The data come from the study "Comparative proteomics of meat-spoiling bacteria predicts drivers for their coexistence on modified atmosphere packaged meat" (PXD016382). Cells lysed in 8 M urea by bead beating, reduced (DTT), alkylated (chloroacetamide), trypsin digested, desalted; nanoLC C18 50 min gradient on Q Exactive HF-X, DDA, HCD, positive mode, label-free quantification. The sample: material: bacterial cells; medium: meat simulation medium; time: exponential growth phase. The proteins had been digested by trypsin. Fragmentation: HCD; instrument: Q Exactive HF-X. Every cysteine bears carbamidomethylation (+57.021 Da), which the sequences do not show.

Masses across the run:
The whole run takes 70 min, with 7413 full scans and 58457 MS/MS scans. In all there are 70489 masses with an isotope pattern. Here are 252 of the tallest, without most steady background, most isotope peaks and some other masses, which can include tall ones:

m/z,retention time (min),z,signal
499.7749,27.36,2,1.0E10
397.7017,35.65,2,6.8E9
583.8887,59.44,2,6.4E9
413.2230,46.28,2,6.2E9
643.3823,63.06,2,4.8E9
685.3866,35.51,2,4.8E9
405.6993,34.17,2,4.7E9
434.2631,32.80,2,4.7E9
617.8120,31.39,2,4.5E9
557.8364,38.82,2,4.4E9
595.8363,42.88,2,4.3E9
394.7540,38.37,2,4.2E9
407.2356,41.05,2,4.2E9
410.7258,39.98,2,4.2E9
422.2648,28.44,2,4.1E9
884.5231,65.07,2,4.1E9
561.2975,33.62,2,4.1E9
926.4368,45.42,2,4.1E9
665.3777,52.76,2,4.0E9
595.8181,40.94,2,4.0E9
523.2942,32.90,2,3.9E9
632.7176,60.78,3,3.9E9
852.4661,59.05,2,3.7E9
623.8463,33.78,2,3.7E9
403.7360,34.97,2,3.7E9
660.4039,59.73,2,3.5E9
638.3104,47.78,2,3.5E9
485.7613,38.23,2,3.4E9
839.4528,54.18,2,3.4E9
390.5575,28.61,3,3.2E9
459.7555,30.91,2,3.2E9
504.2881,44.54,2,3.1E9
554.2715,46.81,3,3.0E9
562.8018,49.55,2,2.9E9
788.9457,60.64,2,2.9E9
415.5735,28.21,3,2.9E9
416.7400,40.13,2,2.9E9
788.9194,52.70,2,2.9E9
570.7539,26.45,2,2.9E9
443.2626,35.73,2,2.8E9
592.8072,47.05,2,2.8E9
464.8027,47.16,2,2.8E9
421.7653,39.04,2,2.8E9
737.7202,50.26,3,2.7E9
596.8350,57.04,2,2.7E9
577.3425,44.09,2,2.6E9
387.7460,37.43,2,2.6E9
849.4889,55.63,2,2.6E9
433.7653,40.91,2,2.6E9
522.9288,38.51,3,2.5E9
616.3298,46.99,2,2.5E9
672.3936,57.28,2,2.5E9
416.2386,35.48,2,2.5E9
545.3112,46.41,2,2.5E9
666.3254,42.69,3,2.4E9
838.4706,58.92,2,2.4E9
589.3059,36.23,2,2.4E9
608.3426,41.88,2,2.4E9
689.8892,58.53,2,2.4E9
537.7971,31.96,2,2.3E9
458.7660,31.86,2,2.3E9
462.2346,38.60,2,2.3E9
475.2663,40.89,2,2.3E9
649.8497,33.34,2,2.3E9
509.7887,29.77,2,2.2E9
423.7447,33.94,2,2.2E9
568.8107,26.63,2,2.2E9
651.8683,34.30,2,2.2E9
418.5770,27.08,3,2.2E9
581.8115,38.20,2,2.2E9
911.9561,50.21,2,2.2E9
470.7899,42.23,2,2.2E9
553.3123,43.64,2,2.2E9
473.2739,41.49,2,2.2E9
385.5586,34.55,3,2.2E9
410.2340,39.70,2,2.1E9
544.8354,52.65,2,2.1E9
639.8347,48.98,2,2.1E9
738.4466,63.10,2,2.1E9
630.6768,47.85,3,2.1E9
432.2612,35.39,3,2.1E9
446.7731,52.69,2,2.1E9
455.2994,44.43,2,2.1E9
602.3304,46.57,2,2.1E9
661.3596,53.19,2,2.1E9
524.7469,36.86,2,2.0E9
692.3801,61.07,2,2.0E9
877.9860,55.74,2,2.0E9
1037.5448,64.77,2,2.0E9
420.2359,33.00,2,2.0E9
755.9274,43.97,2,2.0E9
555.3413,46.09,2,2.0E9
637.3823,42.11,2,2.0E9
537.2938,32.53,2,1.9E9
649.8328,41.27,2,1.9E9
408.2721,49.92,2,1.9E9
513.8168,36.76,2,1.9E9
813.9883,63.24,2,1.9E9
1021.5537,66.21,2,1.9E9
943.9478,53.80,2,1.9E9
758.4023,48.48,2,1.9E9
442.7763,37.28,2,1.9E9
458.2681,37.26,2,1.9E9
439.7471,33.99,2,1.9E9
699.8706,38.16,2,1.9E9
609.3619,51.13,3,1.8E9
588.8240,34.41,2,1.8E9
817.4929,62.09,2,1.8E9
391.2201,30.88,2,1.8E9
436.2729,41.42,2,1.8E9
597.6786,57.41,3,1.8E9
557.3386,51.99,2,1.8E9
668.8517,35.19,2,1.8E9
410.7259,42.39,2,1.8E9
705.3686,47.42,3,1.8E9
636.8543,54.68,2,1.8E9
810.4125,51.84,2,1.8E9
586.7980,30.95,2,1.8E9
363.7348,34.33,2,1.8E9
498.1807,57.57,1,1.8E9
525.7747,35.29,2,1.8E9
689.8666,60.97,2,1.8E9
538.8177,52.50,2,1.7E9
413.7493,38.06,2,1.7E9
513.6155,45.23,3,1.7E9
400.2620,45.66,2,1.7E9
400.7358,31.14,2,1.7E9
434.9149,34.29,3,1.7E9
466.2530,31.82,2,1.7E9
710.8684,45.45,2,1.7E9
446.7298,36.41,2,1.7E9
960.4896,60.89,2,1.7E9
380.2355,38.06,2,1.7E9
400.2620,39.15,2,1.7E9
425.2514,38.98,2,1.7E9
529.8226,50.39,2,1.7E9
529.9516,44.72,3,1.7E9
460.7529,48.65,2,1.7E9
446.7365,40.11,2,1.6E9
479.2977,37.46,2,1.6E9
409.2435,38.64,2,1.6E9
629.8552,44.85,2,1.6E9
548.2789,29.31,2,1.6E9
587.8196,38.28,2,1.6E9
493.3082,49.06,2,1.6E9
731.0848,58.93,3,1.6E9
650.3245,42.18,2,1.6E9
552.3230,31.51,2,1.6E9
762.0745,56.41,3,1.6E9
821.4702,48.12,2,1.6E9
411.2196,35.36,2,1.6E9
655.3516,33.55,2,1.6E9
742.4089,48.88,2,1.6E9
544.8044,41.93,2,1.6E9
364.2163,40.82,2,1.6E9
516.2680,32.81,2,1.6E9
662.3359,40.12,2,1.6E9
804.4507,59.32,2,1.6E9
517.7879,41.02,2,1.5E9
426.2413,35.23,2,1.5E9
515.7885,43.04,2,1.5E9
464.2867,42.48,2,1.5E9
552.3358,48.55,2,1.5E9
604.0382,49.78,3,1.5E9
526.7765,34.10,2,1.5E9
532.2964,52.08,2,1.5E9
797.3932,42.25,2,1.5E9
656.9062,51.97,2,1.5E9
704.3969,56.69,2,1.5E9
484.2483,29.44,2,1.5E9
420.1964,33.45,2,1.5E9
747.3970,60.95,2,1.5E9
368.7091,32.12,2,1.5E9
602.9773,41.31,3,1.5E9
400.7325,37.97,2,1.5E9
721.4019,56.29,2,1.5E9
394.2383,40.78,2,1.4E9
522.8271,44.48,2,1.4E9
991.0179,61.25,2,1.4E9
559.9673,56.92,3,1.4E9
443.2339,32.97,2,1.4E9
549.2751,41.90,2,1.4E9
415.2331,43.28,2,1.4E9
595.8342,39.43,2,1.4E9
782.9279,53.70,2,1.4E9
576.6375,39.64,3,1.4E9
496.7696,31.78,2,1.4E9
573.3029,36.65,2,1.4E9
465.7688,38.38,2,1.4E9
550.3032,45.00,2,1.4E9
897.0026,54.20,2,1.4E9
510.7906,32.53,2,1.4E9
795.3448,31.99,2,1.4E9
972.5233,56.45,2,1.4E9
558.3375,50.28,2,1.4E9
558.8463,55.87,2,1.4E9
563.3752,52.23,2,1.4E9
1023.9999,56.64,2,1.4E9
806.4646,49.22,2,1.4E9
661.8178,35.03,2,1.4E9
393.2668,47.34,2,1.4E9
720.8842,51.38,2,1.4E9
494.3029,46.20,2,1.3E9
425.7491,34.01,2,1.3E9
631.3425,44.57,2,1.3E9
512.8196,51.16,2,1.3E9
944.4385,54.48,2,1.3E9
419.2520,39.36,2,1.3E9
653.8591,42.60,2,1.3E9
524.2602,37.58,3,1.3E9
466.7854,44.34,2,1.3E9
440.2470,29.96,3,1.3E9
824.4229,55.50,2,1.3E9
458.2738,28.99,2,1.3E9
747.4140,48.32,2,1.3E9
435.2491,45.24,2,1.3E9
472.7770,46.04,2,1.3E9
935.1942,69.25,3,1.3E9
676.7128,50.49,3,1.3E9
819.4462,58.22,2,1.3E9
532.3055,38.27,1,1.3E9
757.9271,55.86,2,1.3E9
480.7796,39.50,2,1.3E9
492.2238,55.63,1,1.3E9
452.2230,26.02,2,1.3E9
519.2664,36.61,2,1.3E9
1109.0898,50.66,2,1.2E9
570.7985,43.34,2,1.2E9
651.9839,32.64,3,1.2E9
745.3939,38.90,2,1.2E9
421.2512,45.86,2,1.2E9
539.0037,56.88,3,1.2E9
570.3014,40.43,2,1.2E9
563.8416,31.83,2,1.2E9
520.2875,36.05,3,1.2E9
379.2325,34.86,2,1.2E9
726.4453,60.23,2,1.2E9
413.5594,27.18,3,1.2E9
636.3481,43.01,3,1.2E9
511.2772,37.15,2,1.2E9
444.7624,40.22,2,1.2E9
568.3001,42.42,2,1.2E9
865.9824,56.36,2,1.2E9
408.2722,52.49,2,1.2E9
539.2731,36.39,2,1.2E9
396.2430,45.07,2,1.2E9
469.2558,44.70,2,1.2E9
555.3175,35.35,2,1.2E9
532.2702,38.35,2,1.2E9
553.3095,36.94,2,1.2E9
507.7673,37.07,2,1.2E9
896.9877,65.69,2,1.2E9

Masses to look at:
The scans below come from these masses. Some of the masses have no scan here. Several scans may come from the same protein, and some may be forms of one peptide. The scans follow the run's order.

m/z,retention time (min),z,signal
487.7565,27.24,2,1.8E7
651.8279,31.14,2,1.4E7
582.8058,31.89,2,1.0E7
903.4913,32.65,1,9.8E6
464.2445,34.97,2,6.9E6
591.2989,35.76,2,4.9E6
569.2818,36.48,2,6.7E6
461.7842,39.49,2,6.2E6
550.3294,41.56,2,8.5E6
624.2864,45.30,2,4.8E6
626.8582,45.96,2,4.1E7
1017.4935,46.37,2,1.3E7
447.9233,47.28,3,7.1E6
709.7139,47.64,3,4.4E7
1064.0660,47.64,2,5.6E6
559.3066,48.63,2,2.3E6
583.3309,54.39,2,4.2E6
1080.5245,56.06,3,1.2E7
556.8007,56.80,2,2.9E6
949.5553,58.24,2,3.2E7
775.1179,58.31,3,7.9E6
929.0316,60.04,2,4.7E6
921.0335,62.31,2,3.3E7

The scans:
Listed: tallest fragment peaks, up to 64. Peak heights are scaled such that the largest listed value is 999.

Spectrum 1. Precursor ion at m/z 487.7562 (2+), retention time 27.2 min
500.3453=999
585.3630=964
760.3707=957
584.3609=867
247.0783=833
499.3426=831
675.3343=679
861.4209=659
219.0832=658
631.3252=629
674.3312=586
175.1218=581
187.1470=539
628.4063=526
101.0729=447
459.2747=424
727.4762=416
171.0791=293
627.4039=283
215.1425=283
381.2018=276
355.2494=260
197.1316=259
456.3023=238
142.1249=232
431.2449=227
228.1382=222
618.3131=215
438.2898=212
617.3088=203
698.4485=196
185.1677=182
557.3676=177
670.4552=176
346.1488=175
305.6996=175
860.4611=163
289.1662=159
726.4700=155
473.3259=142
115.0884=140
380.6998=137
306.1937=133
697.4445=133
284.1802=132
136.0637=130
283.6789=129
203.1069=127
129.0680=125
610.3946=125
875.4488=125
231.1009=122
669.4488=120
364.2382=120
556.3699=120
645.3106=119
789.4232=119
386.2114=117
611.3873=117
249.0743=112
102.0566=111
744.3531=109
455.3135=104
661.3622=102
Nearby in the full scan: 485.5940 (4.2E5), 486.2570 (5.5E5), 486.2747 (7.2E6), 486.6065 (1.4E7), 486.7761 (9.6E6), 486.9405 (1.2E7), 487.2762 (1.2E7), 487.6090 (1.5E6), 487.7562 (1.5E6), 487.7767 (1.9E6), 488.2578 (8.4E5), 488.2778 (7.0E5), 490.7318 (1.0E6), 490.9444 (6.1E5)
Fragment matches:
y1 +R 175.1218
y2 +N 289.1662
y4 +GI 459.2747
y6 +GD 631.3252
y7 +E 760.3707
y8 +T 861.4209
b2 +IT 215.1425
b2-18 197.1316
a2 187.1470
imm. E 102.0566
Ranked matches:
1. ITEGDGINR (0.99)
Apparently also in the isolation window: RVVTQLSGGEQQR [z=3] - b3 355.2494, y3 431.2449, b4 456.3023, b5 584.3609, y5 617.3088, y6 674.3312, b6 697.4445

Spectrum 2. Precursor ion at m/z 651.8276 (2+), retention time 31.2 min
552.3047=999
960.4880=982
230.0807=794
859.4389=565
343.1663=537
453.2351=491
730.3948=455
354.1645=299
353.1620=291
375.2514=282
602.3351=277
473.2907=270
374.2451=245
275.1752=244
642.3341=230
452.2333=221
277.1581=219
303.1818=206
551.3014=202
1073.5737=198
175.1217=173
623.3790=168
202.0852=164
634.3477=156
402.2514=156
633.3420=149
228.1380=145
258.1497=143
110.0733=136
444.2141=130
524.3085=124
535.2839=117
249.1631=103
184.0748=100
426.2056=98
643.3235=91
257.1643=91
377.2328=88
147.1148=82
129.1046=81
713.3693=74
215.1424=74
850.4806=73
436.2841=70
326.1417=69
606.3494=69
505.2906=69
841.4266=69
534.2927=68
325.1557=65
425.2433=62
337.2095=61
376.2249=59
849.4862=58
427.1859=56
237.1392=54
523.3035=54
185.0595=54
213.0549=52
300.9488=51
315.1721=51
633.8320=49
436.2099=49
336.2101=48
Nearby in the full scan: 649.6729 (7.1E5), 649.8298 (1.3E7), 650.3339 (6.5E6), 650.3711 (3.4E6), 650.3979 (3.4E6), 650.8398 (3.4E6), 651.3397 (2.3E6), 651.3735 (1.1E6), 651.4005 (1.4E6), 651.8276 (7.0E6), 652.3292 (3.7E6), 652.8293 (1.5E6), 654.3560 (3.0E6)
Fragment matches:
y1 +R 175.1217
y2 +Q 303.1818
y3 +V 402.2514
y4 +A 473.2907
y5 +E 602.3351
y6 +Q 730.3948
y7 +E 859.4389
y8 +T 960.4880
y9 +L 1073.5737
b2 +ND 230.0807
b3 +L 343.1663
b4 +T 444.2141
y6-17 713.3693
y7-18 841.4266
b2-17 213.0549
b3-18 325.1557
b3-17 326.1417
b4-18 426.2056
b4-17 427.1859
a2 202.0852
a3 315.1721
LT internal 215.1424
VQ internal 228.1380
Ranked matches:
1. NDLTEQEAVQR (0.99)

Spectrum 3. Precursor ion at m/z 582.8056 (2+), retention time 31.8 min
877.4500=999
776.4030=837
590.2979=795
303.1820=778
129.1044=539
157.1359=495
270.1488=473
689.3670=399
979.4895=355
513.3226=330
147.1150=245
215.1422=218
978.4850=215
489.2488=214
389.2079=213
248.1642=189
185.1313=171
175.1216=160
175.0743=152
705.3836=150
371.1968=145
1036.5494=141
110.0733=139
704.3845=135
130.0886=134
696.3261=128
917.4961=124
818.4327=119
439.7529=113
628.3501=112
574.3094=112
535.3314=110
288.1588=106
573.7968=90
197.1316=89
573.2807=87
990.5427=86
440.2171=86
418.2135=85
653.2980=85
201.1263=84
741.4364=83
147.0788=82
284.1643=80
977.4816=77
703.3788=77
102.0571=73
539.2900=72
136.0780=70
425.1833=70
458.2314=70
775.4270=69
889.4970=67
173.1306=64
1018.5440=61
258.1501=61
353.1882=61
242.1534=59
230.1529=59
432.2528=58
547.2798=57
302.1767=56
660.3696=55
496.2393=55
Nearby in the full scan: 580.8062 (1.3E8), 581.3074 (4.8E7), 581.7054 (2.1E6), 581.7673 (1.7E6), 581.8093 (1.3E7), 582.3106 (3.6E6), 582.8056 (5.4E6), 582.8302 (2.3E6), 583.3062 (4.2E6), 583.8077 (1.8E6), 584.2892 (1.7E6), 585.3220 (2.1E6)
Fragment matches:
y1 +R 175.1216
y2 +Q 303.1820
y3 +D 418.2135
y4 +A 489.2488
y5 +T 590.2979
y6 +V 689.3670
y7 +S 776.4030
y8 +T 877.4500
y9 +I 990.5427
y10^2 +S 539.2900
b2 +SS 175.0743
b3 +I 288.1588
b4 +T 389.2079
b3-18 270.1488
b4-18 371.1968
b5-18 458.2314
a2 147.0788
prec-18^2 573.7968
SI-28 internal 173.1306
IT-18 internal 197.1316
SI internal 201.1263
IT internal 215.1422
SIT-18 internal 284.1643
SIT internal 302.1767
Ranked matches:
1. SSITSVTADQR (0.99)
Apparently also in the isolation window: ASEHLDPIQR [z=2] - b4 425.1833, y4 513.3226, y5 628.3501, b6 653.2980, y6 741.4364

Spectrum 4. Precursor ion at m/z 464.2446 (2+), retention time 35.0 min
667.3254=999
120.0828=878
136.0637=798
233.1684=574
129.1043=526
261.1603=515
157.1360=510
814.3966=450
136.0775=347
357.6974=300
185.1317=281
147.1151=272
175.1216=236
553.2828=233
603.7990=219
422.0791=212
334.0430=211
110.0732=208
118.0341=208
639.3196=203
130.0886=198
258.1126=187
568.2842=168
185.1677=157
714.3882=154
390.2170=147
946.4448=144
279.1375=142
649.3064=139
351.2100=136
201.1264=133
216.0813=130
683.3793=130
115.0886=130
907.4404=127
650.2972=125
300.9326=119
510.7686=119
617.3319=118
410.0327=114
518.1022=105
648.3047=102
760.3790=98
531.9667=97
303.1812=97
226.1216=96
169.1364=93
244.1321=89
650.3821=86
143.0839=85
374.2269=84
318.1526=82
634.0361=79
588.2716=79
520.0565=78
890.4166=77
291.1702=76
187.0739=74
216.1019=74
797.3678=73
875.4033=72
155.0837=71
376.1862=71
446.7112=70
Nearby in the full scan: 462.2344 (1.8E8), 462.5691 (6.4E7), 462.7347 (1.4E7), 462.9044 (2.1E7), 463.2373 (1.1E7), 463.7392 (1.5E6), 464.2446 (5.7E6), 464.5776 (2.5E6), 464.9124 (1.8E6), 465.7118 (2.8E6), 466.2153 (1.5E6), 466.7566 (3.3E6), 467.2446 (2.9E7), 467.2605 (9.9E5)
Fragment matches:
y1 +R 175.1216
y2 +Q 303.1812
y3 +S 390.2170
y4 +Y 553.2828
y5 +N 667.3254
y6 +F 814.3966
b2 +IF 261.1603
y5-18 649.3064
y5-17 650.2972
y6-17 797.3678
a2 233.1684
imm. F 120.0828
imm. Y 136.0775
Ranked matches:
1. IFNYSQR (0.99)

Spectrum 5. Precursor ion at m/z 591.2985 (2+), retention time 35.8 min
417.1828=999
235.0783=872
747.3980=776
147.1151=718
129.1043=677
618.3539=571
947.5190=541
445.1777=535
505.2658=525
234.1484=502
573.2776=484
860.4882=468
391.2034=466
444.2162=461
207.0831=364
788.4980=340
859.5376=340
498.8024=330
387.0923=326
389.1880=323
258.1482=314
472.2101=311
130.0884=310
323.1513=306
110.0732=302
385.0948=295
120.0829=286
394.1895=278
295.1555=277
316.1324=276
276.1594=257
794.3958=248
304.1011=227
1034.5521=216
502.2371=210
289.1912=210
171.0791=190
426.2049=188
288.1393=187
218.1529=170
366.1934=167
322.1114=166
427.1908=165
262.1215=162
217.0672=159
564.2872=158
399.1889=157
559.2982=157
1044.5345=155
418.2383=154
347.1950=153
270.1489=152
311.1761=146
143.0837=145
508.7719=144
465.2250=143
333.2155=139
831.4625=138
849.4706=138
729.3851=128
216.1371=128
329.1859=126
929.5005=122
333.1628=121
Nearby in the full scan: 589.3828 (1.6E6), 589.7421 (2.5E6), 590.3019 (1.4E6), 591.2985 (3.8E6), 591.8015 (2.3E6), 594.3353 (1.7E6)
Fragment matches:
y1 +K 147.1151
y2 +A 218.1529
y3 +A 289.1912
y4 +E 418.2383
y5 +S 505.2658
y6 +I 618.3539
y7 +E 747.3980
y8 +L 860.4882
y9 +S 947.5190
y10 +S 1034.5521
b2 +M[Oxidation]S 235.0783
b3 +S 322.1114
y1-18 129.1043
y1-17 130.0884
y7-18 729.3851
y9-18 929.5005
y10-18^2 508.7719
b2-64 171.0791
b2-18 217.0672
b3-18 304.1011
b4-18 417.1828
a2 207.0831
prec-64^2 559.2982
AA internal 143.0837
Ranked matches:
1. M[Oxidation]SSLEISEAAK (0.99)

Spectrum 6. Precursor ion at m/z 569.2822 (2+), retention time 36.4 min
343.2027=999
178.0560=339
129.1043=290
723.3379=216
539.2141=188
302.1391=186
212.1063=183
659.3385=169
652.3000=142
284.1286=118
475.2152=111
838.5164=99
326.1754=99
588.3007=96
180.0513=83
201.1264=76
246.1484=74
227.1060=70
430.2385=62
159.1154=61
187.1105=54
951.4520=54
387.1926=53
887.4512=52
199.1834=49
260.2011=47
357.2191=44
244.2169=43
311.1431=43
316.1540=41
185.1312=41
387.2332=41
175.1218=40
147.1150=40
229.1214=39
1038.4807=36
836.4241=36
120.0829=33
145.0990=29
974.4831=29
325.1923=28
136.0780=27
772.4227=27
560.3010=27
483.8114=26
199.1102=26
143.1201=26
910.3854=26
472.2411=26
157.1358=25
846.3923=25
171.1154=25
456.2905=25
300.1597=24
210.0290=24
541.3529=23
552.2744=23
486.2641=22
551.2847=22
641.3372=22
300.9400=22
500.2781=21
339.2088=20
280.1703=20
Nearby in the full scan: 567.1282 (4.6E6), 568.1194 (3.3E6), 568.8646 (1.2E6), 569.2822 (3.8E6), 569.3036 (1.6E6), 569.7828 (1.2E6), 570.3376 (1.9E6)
Fragment matches:
y1 +R 175.1218
y4 +GCM[Oxidation] 539.2141
y5 +L 652.3000
y6 +A 723.3379
y7 +I 836.4241
y8 +D 951.4520
y9 +S 1038.4807
b2 +VS 187.1105
b3 +D 302.1391
b5 +IA 486.2641
y4-64 475.2152
y5-64 588.3007
y6-64 659.3385
y7-64 772.4227
y8-64 887.4512
y9-64 974.4831
b3-18 284.1286
a2 159.1154
DIA internal 300.1597
SDI internal 316.1540
SDIA internal 387.1926
Ranked matches:
1. VSDIALGCM[Oxidation]R (0.99)

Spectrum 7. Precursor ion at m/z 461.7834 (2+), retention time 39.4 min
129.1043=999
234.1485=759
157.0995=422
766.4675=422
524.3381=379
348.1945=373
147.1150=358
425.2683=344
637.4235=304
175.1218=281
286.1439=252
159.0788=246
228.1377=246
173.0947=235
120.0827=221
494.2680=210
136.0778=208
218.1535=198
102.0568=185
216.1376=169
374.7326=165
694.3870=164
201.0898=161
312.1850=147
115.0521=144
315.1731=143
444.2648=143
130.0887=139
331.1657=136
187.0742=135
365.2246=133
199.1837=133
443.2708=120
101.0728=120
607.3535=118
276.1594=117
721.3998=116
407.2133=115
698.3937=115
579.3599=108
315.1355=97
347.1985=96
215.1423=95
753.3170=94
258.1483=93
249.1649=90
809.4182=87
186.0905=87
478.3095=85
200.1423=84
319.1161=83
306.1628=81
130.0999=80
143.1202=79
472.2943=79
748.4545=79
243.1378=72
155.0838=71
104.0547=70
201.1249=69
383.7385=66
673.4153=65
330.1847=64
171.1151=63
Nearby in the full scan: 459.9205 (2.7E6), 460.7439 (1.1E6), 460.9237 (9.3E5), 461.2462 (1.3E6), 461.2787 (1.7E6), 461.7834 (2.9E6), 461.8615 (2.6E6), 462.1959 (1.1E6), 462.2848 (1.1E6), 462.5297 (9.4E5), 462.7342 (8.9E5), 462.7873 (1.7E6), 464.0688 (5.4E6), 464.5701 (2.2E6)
Fragment matches:
y1 +R 175.1218
y2 +H 312.1850
y3 +L 425.2683
y4 +V 524.3381
y5 +L 637.4235
y6 +E 766.4675
y6^2 383.7385
b2 +GV 157.0995
b3 +E 286.1439
y6-18 748.4545
y6-18^2 374.7326
a2 129.1043
a3 258.1483
imm. E 102.0568
Ranked matches:
1. GVELVLHR (0.98)
Apparently also in the isolation window: AENLFEAK [z=2] - y1 147.1150, b2 201.0898, y2 218.1535, b3 315.1355, y3 347.1985, y4 494.2680, y5 607.3535, y6 721.3998

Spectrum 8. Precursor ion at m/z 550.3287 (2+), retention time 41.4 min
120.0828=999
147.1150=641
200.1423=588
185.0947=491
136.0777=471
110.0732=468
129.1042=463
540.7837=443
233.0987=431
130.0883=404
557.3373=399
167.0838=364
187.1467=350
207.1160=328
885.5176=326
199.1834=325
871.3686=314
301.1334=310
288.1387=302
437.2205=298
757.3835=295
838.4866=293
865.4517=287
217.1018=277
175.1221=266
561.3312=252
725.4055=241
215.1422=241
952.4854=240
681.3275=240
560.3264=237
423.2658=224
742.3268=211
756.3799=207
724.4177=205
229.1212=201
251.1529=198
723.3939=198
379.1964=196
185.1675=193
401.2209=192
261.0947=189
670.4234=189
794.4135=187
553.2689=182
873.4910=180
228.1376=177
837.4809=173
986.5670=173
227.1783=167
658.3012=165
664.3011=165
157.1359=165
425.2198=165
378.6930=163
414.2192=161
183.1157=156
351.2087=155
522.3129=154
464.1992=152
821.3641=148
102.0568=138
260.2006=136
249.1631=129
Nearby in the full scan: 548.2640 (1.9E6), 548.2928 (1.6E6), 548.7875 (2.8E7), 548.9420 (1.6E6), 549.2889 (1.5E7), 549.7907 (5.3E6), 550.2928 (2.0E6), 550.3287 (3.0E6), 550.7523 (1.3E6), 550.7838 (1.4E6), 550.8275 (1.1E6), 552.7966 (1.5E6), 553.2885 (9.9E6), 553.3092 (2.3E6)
Fragment matches:
y1 +K 147.1150
y5 557.3373
y6 +L 670.4234
y8 +SQ 885.5176
y9 +T 986.5670
b2 +IT 215.1422
y1-18 129.1042
y1-17 130.0883
a2 187.1467
imm. E 102.0568
Ranked matches:
1. ITSQLPLAEK (0.98)

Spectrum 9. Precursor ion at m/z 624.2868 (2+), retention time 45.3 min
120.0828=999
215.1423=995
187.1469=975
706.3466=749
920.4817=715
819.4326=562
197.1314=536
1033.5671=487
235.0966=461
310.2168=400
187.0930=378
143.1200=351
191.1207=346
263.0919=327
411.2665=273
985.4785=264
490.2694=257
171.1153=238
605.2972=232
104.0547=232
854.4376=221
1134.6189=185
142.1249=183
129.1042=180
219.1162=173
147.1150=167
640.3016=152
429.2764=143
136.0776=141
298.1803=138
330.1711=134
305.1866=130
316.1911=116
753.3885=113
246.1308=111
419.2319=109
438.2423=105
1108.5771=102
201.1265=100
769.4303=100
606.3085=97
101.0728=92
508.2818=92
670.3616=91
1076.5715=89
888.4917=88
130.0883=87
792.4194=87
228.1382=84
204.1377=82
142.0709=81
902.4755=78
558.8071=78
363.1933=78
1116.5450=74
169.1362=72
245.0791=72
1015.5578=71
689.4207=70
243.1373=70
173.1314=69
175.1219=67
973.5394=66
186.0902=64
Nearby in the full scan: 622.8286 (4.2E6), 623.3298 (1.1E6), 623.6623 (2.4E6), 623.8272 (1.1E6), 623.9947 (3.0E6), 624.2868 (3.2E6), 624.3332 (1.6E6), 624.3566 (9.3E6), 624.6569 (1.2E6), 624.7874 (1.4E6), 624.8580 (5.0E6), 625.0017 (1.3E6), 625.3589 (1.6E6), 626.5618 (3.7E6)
Fragment matches:
y1 +K 147.1150
y3 +YQ 438.2423
y5 +SD 640.3016
y6 +L 753.3885
y7 +T 854.4376
y8 +M 985.4785
b2 +MM 263.0919
y1-18 129.1042
y1-17 130.0883
b2-18 245.0791
a2 235.0966
imm. Q 101.0728
imm. M 104.0547
imm. Y 136.0776
Ranked matches:
1. MMMTLSDYQK (0.99)
Apparently also in the isolation window: ITLTLTDANTGK [z=2] - y2 204.1377, b2 215.1423, y3 305.1866, y4 419.2319, b4 429.2764, y5 490.2694, y6 605.2972, y7 706.3466, y8 819.4326, y9 920.4817, y10 1033.5671, y11 1134.6189

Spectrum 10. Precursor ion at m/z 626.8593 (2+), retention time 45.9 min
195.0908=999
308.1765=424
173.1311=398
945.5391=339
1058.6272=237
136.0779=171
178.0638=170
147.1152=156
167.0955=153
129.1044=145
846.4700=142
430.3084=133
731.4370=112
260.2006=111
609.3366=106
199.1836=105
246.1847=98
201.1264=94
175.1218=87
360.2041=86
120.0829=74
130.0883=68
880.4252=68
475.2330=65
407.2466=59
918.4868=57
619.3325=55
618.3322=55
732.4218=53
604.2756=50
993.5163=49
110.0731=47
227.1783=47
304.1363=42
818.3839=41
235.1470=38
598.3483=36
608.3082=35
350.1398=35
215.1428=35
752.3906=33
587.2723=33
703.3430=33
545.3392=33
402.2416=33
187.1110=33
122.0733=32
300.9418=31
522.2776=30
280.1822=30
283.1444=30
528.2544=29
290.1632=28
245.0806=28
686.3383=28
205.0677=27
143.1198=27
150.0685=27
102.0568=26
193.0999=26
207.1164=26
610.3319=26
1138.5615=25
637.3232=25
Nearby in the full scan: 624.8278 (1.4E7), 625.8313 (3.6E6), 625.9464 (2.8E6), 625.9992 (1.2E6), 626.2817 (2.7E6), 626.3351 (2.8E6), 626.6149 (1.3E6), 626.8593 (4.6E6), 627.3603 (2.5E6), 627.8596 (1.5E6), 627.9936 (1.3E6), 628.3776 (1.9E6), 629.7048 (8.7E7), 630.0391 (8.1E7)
Fragment matches:
y1 +K 147.1152
y2 +L 260.2006
y4 +GI 430.3084
y5 +D 545.3392
y7 +SV 731.4370
y8 +D 846.4700
y9 +V 945.5391
y10 +I 1058.6272
y11^2 +H 598.3483
b2 +GH 195.0908
b3 +I 308.1765
b4 +V 407.2466
b5 +D 522.2776
b9 880.4252
b10 +I 993.5163
y1-18 129.1044
y1-17 130.0883
b3-18 290.1632
a2 167.0955
a3 280.1822
SV internal 187.1110
IL-28 internal 199.1836
IL internal 227.1783
imm. H 110.0731
Ranked matches:
1. GHIVDSVDGILK (0.99)

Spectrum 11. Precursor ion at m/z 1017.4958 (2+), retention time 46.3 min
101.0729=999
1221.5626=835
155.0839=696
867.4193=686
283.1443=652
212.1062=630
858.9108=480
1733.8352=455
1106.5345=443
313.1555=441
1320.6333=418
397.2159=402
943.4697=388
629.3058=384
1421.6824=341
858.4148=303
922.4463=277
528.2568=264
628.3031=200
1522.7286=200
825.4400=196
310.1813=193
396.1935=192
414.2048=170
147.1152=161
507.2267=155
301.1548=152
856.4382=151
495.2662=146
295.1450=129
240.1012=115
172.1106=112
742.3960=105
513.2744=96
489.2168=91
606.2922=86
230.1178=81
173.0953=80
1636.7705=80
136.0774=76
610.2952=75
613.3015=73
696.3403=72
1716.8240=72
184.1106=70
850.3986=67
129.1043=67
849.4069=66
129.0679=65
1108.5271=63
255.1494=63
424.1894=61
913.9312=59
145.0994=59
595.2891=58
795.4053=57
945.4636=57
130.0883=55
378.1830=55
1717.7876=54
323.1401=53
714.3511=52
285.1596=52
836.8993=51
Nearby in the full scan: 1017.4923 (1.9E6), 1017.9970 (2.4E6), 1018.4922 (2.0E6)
Fragment matches:
y1 +K 147.1152
y2 +Y 310.1813
y3 +S 397.2159
y4 +M 528.2568
y5 +T 629.3058
y6 +L 742.3960
y7 +N 856.4382
y8 +S 943.4697
y9 +Y 1106.5345
y10 +D 1221.5626
y11 +V 1320.6333
y12 +T 1421.6824
y13 +T 1522.7286
y14 +N 1636.7705
y15 +P 1733.8352
y15^2 867.4193
b2 +AT 173.0953
b3 +Q 301.1548
b6 +PNT 613.3015
b7 +T 714.3511
y1-18 129.1043
y1-17 130.0883
y15-18^2 858.4148
y15-17^2 858.9108
y16-18^2 922.4463
b2-18 155.0839
b3-18 283.1443
b6-18 595.2891
b7-18 696.3403
b8-18 795.4053
a2 145.0994
PN-28 internal 184.1106
PN internal 212.1062
TQ internal 230.1178
PNT-18 internal 295.1450
PNT internal 313.1555
PNTT internal 414.2048
PNTTV internal 513.2744
PNTTVD internal 628.3031
imm. Q 101.0729
imm. Y 136.0774
Ranked matches:
1. ATQPNTTVDYSNLTMSYK (0.99)

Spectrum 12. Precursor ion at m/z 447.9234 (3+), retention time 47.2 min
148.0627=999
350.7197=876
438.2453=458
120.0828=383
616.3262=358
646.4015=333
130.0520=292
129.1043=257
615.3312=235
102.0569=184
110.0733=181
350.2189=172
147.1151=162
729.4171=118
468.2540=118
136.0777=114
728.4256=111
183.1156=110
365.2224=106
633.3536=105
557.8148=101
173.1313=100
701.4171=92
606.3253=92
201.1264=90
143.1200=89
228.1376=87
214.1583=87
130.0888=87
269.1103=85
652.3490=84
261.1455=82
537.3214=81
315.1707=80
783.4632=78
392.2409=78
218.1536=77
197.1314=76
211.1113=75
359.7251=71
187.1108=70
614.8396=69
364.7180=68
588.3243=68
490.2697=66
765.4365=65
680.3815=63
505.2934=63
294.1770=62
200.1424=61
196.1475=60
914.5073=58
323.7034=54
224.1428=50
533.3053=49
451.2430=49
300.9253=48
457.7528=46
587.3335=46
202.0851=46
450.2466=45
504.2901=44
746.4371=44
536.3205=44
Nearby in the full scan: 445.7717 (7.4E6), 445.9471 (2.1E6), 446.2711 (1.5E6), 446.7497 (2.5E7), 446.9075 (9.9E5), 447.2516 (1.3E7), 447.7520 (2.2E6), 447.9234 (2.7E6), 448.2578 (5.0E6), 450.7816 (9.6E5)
Fragment matches:
y1 +K 147.1151
y2 +A 218.1536
y3 +F 365.2224
y3^2 183.1156
y6 +PAI 646.4015
y6^2 323.7034
y7 +H 783.4632
y8 +M 914.5073
y8^2 457.7528
y10^2 +SL 557.8148
y11^2 +N 614.8396
b2 +LN 228.1376
b3 +S 315.1707
y1-18 129.1043
y1-17 130.0888
y2-17 201.1264
y11-17^2 606.3253
b2-17 211.1113
a2 200.1424
imm. H 110.0733
imm. F 120.0828
Ranked matches:
1. LNSLMHPAIFAK (0.99)

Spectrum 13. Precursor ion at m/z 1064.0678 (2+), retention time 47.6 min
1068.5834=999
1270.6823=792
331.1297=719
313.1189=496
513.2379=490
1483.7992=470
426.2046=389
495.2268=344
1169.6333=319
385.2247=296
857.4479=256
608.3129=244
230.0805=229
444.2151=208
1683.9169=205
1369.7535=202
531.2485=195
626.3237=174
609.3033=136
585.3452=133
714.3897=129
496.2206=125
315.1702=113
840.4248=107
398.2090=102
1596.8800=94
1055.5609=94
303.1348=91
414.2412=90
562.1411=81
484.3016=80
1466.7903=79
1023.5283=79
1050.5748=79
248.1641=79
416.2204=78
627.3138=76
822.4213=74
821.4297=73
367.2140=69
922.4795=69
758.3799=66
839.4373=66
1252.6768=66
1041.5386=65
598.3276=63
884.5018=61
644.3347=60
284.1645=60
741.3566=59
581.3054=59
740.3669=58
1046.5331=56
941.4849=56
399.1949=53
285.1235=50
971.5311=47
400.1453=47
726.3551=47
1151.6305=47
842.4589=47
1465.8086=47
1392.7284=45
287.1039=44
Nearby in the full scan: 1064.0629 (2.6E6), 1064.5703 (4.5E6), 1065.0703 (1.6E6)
Fragment matches:
y2 +TK 248.1641
y3 +H 385.2247
y5 +TV 585.3452
y6 +E 714.3897
y8 +GI 884.5018
y9 +S 971.5311
y10 +P 1068.5834
y11 +T 1169.6333
y12 +T 1270.6823
y13 +V 1369.7535
y14 +N 1483.7992
y15 +I 1596.8800
y16 +S 1683.9169
y16^2 842.4589
b2 +DN 230.0805
b3 +T 331.1297
b4 +I 444.2151
b5 +S 531.2485
b6 +I 644.3347
b7 +N 758.3799
b8 +V 857.4479
y3-18 367.2140
y10-18 1050.5748
y11-18 1151.6305
y12-18 1252.6768
b3-18 313.1189
b4-18 426.2046
b5-18 513.2379
b6-18 626.3237
b6-17 627.3138
b7-18 740.3669
b7-17 741.3566
b8-18 839.4373
b8-17 840.4248
b10-18 1041.5386
a3 303.1348
a4 416.2204
prec-17^2 1055.5609
SIN internal 315.1702
SINV internal 414.2412
Ranked matches:
1. DNTISINVTTPSGIETVHTK (0.99)

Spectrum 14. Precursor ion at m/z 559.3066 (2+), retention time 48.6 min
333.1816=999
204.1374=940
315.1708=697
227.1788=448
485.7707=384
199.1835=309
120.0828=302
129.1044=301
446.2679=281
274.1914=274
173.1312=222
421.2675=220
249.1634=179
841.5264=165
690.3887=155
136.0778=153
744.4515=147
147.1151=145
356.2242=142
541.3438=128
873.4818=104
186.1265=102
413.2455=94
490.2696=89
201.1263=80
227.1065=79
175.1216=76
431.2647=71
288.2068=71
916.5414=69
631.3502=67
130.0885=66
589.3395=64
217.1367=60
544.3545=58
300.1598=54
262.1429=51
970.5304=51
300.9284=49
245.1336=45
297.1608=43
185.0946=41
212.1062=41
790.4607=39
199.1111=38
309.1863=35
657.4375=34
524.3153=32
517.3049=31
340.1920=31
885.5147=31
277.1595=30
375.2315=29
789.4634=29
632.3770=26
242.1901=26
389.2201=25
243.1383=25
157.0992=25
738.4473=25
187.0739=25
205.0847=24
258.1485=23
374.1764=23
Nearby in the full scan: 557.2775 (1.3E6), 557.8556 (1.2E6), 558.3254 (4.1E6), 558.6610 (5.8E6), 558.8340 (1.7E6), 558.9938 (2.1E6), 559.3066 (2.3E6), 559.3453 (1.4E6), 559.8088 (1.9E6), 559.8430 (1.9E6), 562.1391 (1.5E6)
Fragment matches:
y1 +K 147.1151
y2 +D 262.1429
y3 +L 375.2315
y4 +A 446.2679
y5 +A 517.3049
y6 +N 631.3502
y8 +EL 873.4818
y9 +P 970.5304
y9^2 485.7707
b2 +FP 245.1336
b3 +E 374.1764
y1-18 129.1044
y1-17 130.0885
a2 217.1367
imm. F 120.0828
Ranked matches:
1. FPELNAALDK (0.99)
Apparently also in the isolation window: LKNPNLGFVTVTDVR [z=3] - y1 175.1216, b2 242.1901, y2 274.1914, y3 389.2201, y4 490.2696, y5 589.3395, y6 690.3887, y7 789.4634

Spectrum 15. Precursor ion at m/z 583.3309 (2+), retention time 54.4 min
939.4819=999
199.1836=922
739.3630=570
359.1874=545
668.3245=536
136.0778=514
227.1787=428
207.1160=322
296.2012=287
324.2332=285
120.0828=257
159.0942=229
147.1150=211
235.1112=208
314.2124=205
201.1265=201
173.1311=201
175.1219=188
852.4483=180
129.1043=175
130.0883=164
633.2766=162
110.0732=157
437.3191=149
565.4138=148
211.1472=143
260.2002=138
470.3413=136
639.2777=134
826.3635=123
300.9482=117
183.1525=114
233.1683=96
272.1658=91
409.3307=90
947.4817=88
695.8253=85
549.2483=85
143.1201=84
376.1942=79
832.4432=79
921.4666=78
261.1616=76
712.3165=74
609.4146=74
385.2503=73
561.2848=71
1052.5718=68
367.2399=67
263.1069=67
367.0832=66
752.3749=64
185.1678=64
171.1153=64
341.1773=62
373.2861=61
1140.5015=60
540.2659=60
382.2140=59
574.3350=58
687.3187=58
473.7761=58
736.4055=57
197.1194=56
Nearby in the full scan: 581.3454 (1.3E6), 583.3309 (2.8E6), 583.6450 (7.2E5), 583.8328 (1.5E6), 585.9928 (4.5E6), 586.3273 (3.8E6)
Fragment matches: none made
Ranked matches: none found

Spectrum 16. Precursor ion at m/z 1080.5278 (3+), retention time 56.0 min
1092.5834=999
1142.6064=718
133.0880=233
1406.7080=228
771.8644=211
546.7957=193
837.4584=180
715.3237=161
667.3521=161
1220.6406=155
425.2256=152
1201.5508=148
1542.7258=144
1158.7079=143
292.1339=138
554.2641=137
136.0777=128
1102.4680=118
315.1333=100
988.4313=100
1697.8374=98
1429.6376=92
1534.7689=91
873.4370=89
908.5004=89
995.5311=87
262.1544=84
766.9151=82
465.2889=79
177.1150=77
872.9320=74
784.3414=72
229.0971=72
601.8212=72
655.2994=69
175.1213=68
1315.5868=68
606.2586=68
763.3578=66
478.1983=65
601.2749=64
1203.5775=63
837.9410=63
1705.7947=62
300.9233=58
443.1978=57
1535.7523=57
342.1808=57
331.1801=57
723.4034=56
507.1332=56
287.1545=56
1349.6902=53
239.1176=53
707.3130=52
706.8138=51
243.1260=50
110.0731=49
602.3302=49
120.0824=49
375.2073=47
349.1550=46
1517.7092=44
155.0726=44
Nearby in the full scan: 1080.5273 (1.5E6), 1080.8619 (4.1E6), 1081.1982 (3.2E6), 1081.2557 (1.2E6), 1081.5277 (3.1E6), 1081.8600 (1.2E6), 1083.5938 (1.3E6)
Fragment matches:
y1 +R 175.1213
y2 +S 262.1544
y3 +Y 425.2256
y4 +E 554.2641
y5 +L 667.3521
y7 +GL 837.4584
y8 +A 908.5004
y9 +S 995.5311
y10 +P 1092.5834
y10^2 546.7957
y11 +Q 1220.6406
y12 +E 1349.6902
y13 +G 1406.7080
y14 +Q 1534.7689
y15 +Y 1697.8374
b2 +HT 239.1176
b6 655.2994
b7 +E 784.3414
b9 +GF 988.4313
b10 +N 1102.4680
b11 +V 1201.5508
b11^2 601.2749
b12 +N 1315.5868
b13 +N 1429.6376
b13^2 715.3237
b14 +I 1542.7258
b14^2 771.8644
b15 +Y 1705.7947
y11-18^2 601.8212
b13-17^2 706.8138
b14-17^2 763.3578
NN internal 229.0971
YQ internal 292.1339
QGE internal 315.1333
NNI internal 342.1808
YQG internal 349.1550
QGEQ internal 443.1978
YQGE internal 478.1983
imm. H 110.0731
imm. F 120.0824
imm. Y 136.0777
b13-17^2 13C 707.3130
Ranked matches:
1. HTGMLDEGFNVNNIYQGEQPSAGLLEYSR (0.99)

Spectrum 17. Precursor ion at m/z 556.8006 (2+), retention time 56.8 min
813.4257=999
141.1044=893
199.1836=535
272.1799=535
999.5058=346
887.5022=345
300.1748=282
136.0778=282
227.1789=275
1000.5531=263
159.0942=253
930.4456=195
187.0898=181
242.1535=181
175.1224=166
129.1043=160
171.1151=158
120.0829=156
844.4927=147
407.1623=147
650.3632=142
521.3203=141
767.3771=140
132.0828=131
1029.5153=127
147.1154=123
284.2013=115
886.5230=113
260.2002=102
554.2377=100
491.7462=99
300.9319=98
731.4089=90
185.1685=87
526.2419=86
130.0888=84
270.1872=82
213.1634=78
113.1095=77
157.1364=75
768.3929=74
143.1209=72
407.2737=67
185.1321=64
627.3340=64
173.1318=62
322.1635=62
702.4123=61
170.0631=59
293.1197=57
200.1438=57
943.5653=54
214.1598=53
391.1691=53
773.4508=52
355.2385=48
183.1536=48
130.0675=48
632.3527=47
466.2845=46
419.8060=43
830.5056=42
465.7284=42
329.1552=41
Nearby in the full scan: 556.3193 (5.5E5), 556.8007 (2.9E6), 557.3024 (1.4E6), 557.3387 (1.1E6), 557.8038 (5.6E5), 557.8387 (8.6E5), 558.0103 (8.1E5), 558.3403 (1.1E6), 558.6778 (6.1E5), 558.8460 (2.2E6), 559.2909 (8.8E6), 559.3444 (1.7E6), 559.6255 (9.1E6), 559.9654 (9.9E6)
Fragment matches:
y1 +K 147.1154
y2 +L 260.2002
y3 +F 407.2737
y4 +N 521.3203
y5 +E 650.3632
y6 +Y 813.4257
y7 +W 999.5058
b2 +IW 300.1748
y1-18 129.1043
y1-17 130.0888
y5-18 632.3527
y7-17^2 491.7462
a2 272.1799
ENF internal 391.1691
YEN internal 407.1623
imm. F 120.0829
imm. Y 136.0778
imm. W 159.0942
Ranked matches:
1. IWYENFLK (0.99)

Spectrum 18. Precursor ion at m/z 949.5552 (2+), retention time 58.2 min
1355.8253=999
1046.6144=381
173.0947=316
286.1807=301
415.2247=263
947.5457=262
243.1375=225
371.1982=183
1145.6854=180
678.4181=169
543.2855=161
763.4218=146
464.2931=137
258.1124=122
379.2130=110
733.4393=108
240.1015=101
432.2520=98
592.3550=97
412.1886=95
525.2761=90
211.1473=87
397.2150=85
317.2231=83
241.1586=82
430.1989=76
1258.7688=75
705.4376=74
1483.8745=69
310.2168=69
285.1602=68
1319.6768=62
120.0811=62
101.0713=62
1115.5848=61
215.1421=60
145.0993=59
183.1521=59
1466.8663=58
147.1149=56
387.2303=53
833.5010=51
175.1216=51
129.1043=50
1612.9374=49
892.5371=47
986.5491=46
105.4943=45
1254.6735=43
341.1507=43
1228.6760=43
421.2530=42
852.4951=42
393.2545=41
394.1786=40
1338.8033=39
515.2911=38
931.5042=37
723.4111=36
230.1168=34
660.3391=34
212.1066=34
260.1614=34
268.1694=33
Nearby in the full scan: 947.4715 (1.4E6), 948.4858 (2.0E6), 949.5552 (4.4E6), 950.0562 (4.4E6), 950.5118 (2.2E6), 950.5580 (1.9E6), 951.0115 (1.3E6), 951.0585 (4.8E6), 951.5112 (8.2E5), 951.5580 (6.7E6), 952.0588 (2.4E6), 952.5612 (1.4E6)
Fragment matches:
y1 +K 147.1149
y3 +GL 317.2231
y4 +F 464.2931
y5 +Q 592.3550
y6 +L 705.4376
y7 +Q 833.5010
y8 +N 947.5457
y9 +V 1046.6144
y10 +V 1145.6854
y11 +L 1258.7688
y12 +P 1355.8253
y12^2 678.4181
y13 +Q 1483.8745
y14 +E 1612.9374
b2 +TA 173.0947
b3 +I 286.1807
b4 +E 415.2247
b5 +Q 543.2855
b8 +PLV 852.4951
y1-18 129.1043
y12-17 1338.8033
y13-17 1466.8663
b3-18 268.1694
b4-18 397.2150
b5-18 525.2761
a2 145.0993
a4 387.2303
a5 515.2911
PL-28 internal 183.1521
PL internal 211.1473
IE-28 internal 215.1421
EQ-28 internal 230.1168
EQ-18 internal 240.1015
IE internal 243.1375
EQ internal 258.1124
PLV internal 310.2168
IEQ internal 371.1982
imm. Q 101.0713
imm. F 120.0811
Ranked matches:
1. TAIEQPLVVNQLQFGLK (0.99)

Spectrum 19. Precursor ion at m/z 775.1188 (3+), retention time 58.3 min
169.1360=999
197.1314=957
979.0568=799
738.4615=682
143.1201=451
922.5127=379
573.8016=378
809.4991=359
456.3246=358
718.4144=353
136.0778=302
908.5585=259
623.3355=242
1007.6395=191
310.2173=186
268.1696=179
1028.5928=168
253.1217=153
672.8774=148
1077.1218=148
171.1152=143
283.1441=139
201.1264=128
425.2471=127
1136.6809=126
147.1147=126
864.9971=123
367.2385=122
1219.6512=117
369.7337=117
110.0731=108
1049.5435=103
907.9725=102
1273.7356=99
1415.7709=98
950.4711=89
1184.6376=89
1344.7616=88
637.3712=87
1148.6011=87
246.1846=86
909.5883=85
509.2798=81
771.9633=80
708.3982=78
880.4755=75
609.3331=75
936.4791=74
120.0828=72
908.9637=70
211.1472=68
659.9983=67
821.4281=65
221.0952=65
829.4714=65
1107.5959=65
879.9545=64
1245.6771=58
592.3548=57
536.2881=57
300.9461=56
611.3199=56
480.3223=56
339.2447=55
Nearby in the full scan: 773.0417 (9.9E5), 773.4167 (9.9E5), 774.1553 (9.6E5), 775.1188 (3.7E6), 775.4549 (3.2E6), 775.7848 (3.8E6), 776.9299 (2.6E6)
Fragment matches:
y1 +K 147.1147
y2 +V 246.1846
y4 +PL 456.3246
y7 +PGQ 738.4615
y7^2 369.7337
y8 +A 809.4991
y9 +V 908.5585
y10 +V 1007.6395
y11 +E 1136.6809
y12 +H 1273.7356
y12^2 637.3712
y15^2 +VVA 771.9633
y16^2 +D 829.4714
y17^2 +A 864.9971
y18^2 +D 922.5127
y19^2 +I 979.0568
y20^2 +V 1028.5928
y21^2 +P 1077.1218
y21^3 718.4144
b2 +GL 171.1152
b3 +P 268.1696
b4 +V 367.2385
b5 +I 480.3223
b14 1415.7709
a2 143.1201
a4 339.2447
PV-28 internal 169.1360
PV internal 197.1314
LP internal 211.1472
PGQ internal 283.1441
LPV internal 310.2173
PVID internal 425.2471
PGQPLV internal 592.3548
imm. H 110.0731
Ranked matches:
1. GLPVIDADVVAHEVVAPGQPLVK (0.99)

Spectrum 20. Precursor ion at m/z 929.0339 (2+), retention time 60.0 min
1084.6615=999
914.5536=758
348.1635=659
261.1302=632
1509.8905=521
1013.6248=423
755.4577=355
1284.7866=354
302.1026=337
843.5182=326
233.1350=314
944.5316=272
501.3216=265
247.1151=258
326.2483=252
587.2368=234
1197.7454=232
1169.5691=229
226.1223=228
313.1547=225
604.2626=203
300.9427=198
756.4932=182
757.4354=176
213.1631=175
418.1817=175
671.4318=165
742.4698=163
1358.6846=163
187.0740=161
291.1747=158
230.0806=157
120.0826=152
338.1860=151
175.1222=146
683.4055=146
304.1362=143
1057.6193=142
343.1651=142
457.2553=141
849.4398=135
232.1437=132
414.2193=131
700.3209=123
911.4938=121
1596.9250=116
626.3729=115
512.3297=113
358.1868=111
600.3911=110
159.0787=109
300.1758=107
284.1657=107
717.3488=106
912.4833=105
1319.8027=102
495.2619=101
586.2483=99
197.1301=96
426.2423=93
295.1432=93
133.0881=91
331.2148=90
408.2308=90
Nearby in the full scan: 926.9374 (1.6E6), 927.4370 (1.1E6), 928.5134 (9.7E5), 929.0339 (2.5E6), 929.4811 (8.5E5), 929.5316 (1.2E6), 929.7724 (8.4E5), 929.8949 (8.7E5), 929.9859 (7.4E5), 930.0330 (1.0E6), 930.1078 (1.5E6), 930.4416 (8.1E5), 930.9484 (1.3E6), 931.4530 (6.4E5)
Fragment matches:
y1 +R 175.1222
y2 +G 232.1437
y3 +V 331.2148
y5 +GL 501.3216
y6 +V 600.3911
y7 +A 671.4318
y8 +A 742.4698
y9 +T 843.5182
y10 +A 914.5536
y11 +V 1013.6248
y12 +A 1084.6615
y13 +I 1197.7454
y14 +S 1284.7866
y16 +PQ 1509.8905
y16^2 755.4577
y17 +S 1596.9250
b2 +M[Oxidation]I 261.1302
b3 +S 348.1635
b2-64 197.1301
b3-64 284.1657
a2 233.1350
LV internal 213.1631
PQ internal 226.1223
SPQ-18 internal 295.1432
SPQ internal 313.1547
ISPQ internal 426.2423
Ranked matches:
1. M[Oxidation]ISPQSIAVATAAVGLVGR (0.99)

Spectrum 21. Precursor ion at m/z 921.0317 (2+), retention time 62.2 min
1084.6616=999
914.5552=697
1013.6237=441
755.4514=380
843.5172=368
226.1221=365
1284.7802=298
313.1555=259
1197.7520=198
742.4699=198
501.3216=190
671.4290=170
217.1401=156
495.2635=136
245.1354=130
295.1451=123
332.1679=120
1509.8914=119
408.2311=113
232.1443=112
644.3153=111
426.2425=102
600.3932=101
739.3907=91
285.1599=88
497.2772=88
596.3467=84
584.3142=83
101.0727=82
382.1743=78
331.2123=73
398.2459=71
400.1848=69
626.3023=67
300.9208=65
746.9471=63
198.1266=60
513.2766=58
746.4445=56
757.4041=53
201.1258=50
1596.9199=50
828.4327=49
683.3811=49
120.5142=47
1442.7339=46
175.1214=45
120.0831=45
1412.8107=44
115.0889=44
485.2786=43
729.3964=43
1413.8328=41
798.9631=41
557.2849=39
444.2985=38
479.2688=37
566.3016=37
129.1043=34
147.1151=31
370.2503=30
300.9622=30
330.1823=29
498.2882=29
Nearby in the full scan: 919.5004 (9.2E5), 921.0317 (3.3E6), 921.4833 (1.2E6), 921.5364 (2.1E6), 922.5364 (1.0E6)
Compared with scan 20, the neutral mass is about 16.00 Da lighter. Shared peaks include that scan's y10, y11, y12, y13, y14, y16, y16^2 and y17. Shifted by that mass: that scan's b3 to 332.1679.
Fragment matches:
y1 +R 175.1214
y2 +G 232.1443
y3 +V 331.2123
y4 +L 444.2985
y5 +G 501.3216
y6 +V 600.3932
y7 +A 671.4290
y8 +A 742.4699
y9 +T 843.5172
y10 +A 914.5552
y11 +V 1013.6237
y12 +A 1084.6616
y13 +I 1197.7520
y14 +S 1284.7802
y16 +PQ 1509.8914
y16^2 755.4514
y17 +S 1596.9199
y17^2 798.9631
b2 +MI 245.1354
b3 +S 332.1679
b5 +PQ 557.2849
b6 +S 644.3153
b7 +I 757.4041
b8 +A 828.4327
y16-18^2 746.4445
b6-18 626.3023
b7-18 739.3907
a2 217.1401
PQ-28 internal 198.1266
IS internal 201.1258
PQ internal 226.1221
SPQ-18 internal 295.1451
SPQ internal 313.1555
SPQS internal 400.1848
ISPQ internal 426.2425
PQSIA internal 497.2772
PQSIAV internal 596.3467
imm. Q 101.0727
y16-18^2 13C 746.9471
Ranked matches:
1. MISPQSIAVATAAVGLVGR (0.99)

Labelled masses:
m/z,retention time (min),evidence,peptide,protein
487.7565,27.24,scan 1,ITEGDGINR,coaE
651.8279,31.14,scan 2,NDLTEQEAVQR,coaE
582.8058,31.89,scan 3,SSITSVTADQR,lctP
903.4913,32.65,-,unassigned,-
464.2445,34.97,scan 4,IFNYSQR,Uncharacterized protein (A0A1D2LTE6)
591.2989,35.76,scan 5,M[Oxidation]SSLEISEAAK,Aldo/keto reductase (A0A1D2KM98)
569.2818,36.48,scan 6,VSDIALGCM[Oxidation]R,Aldo/keto reductase (A0A1D2KM98)
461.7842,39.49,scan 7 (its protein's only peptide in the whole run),GVELVLHR,secG (rests on one peptide)
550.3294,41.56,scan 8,ITSQLPLAEK,coaE
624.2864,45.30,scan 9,MMMTLSDYQK,coaE
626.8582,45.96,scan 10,GHIVDSVDGILK,Aldo/keto reductase (A0A1D2KM98)
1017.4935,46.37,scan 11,ATQPNTTVDYSNLTMSYK,Lipoprotein (A0A2X0S6Q6)
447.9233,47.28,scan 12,LNSLMHPAIFAK,coaE
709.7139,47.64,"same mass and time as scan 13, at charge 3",DNTISINVTTPSGIETVHTK,Lipoprotein (A0A2X0S6Q6)
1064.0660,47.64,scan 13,DNTISINVTTPSGIETVHTK,Lipoprotein (A0A2X0S6Q6)
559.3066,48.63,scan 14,FPELNAALDK,Aldo/keto reductase (A0A1D2KM98)
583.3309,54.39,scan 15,unassigned,-
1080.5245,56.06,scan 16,HTGMLDEGFNVNNIYQGEQPSAGLLEYSR,Aldo/keto reductase (A0A1D2KM98)
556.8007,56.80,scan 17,IWYENFLK,Uncharacterized protein (A0A1D2LTE6)
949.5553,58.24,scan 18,TAIEQPLVVNQLQFGLK,Aldo/keto reductase (A0A1D2KM98)
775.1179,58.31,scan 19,GLPVIDADVVAHEVVAPGQPLVK,coaE
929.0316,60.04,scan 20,M[Oxidation]ISPQSIAVATAAVGLVGR,lctP
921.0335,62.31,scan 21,MISPQSIAVATAAVGLVGR,lctP

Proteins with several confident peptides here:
- Scans 1, 2, 8, 9, 12 and 19: 6 peptides of Dephospho-CoA kinase (coaE, A0A1D2K8R8). These scans cover residues 26-48, 58-66, 83-104 and 147-167 of its 199 residues.
- Scans 3, 20 and 21: 2 peptides of L-lactate permease (lctP, A0A2X0QCT8). These scans cover residues 105-115 and 496-514 of its 545 residues.
- Scans 4 and 17: 2 peptides of Uncharacterized protein (CNY62_01370, A0A1D2LTE6). These scans cover residues 64-70 and 102-109 of its 192 residues.
- Scans 5, 6, 10, 14, 16 and 18: 6 peptides of Aldo/keto reductase (CNY62_04575, A0A1D2KM98). These scans cover residues 13-33, 93-104, 159-204 and 231-240 of its 304 residues.
- Scans 11 and 13: 2 peptides of Lipoprotein (BTBSAS_130060, A0A2X0S6Q6). These scans cover residues 137-154 and 193-212 of its 215 residues.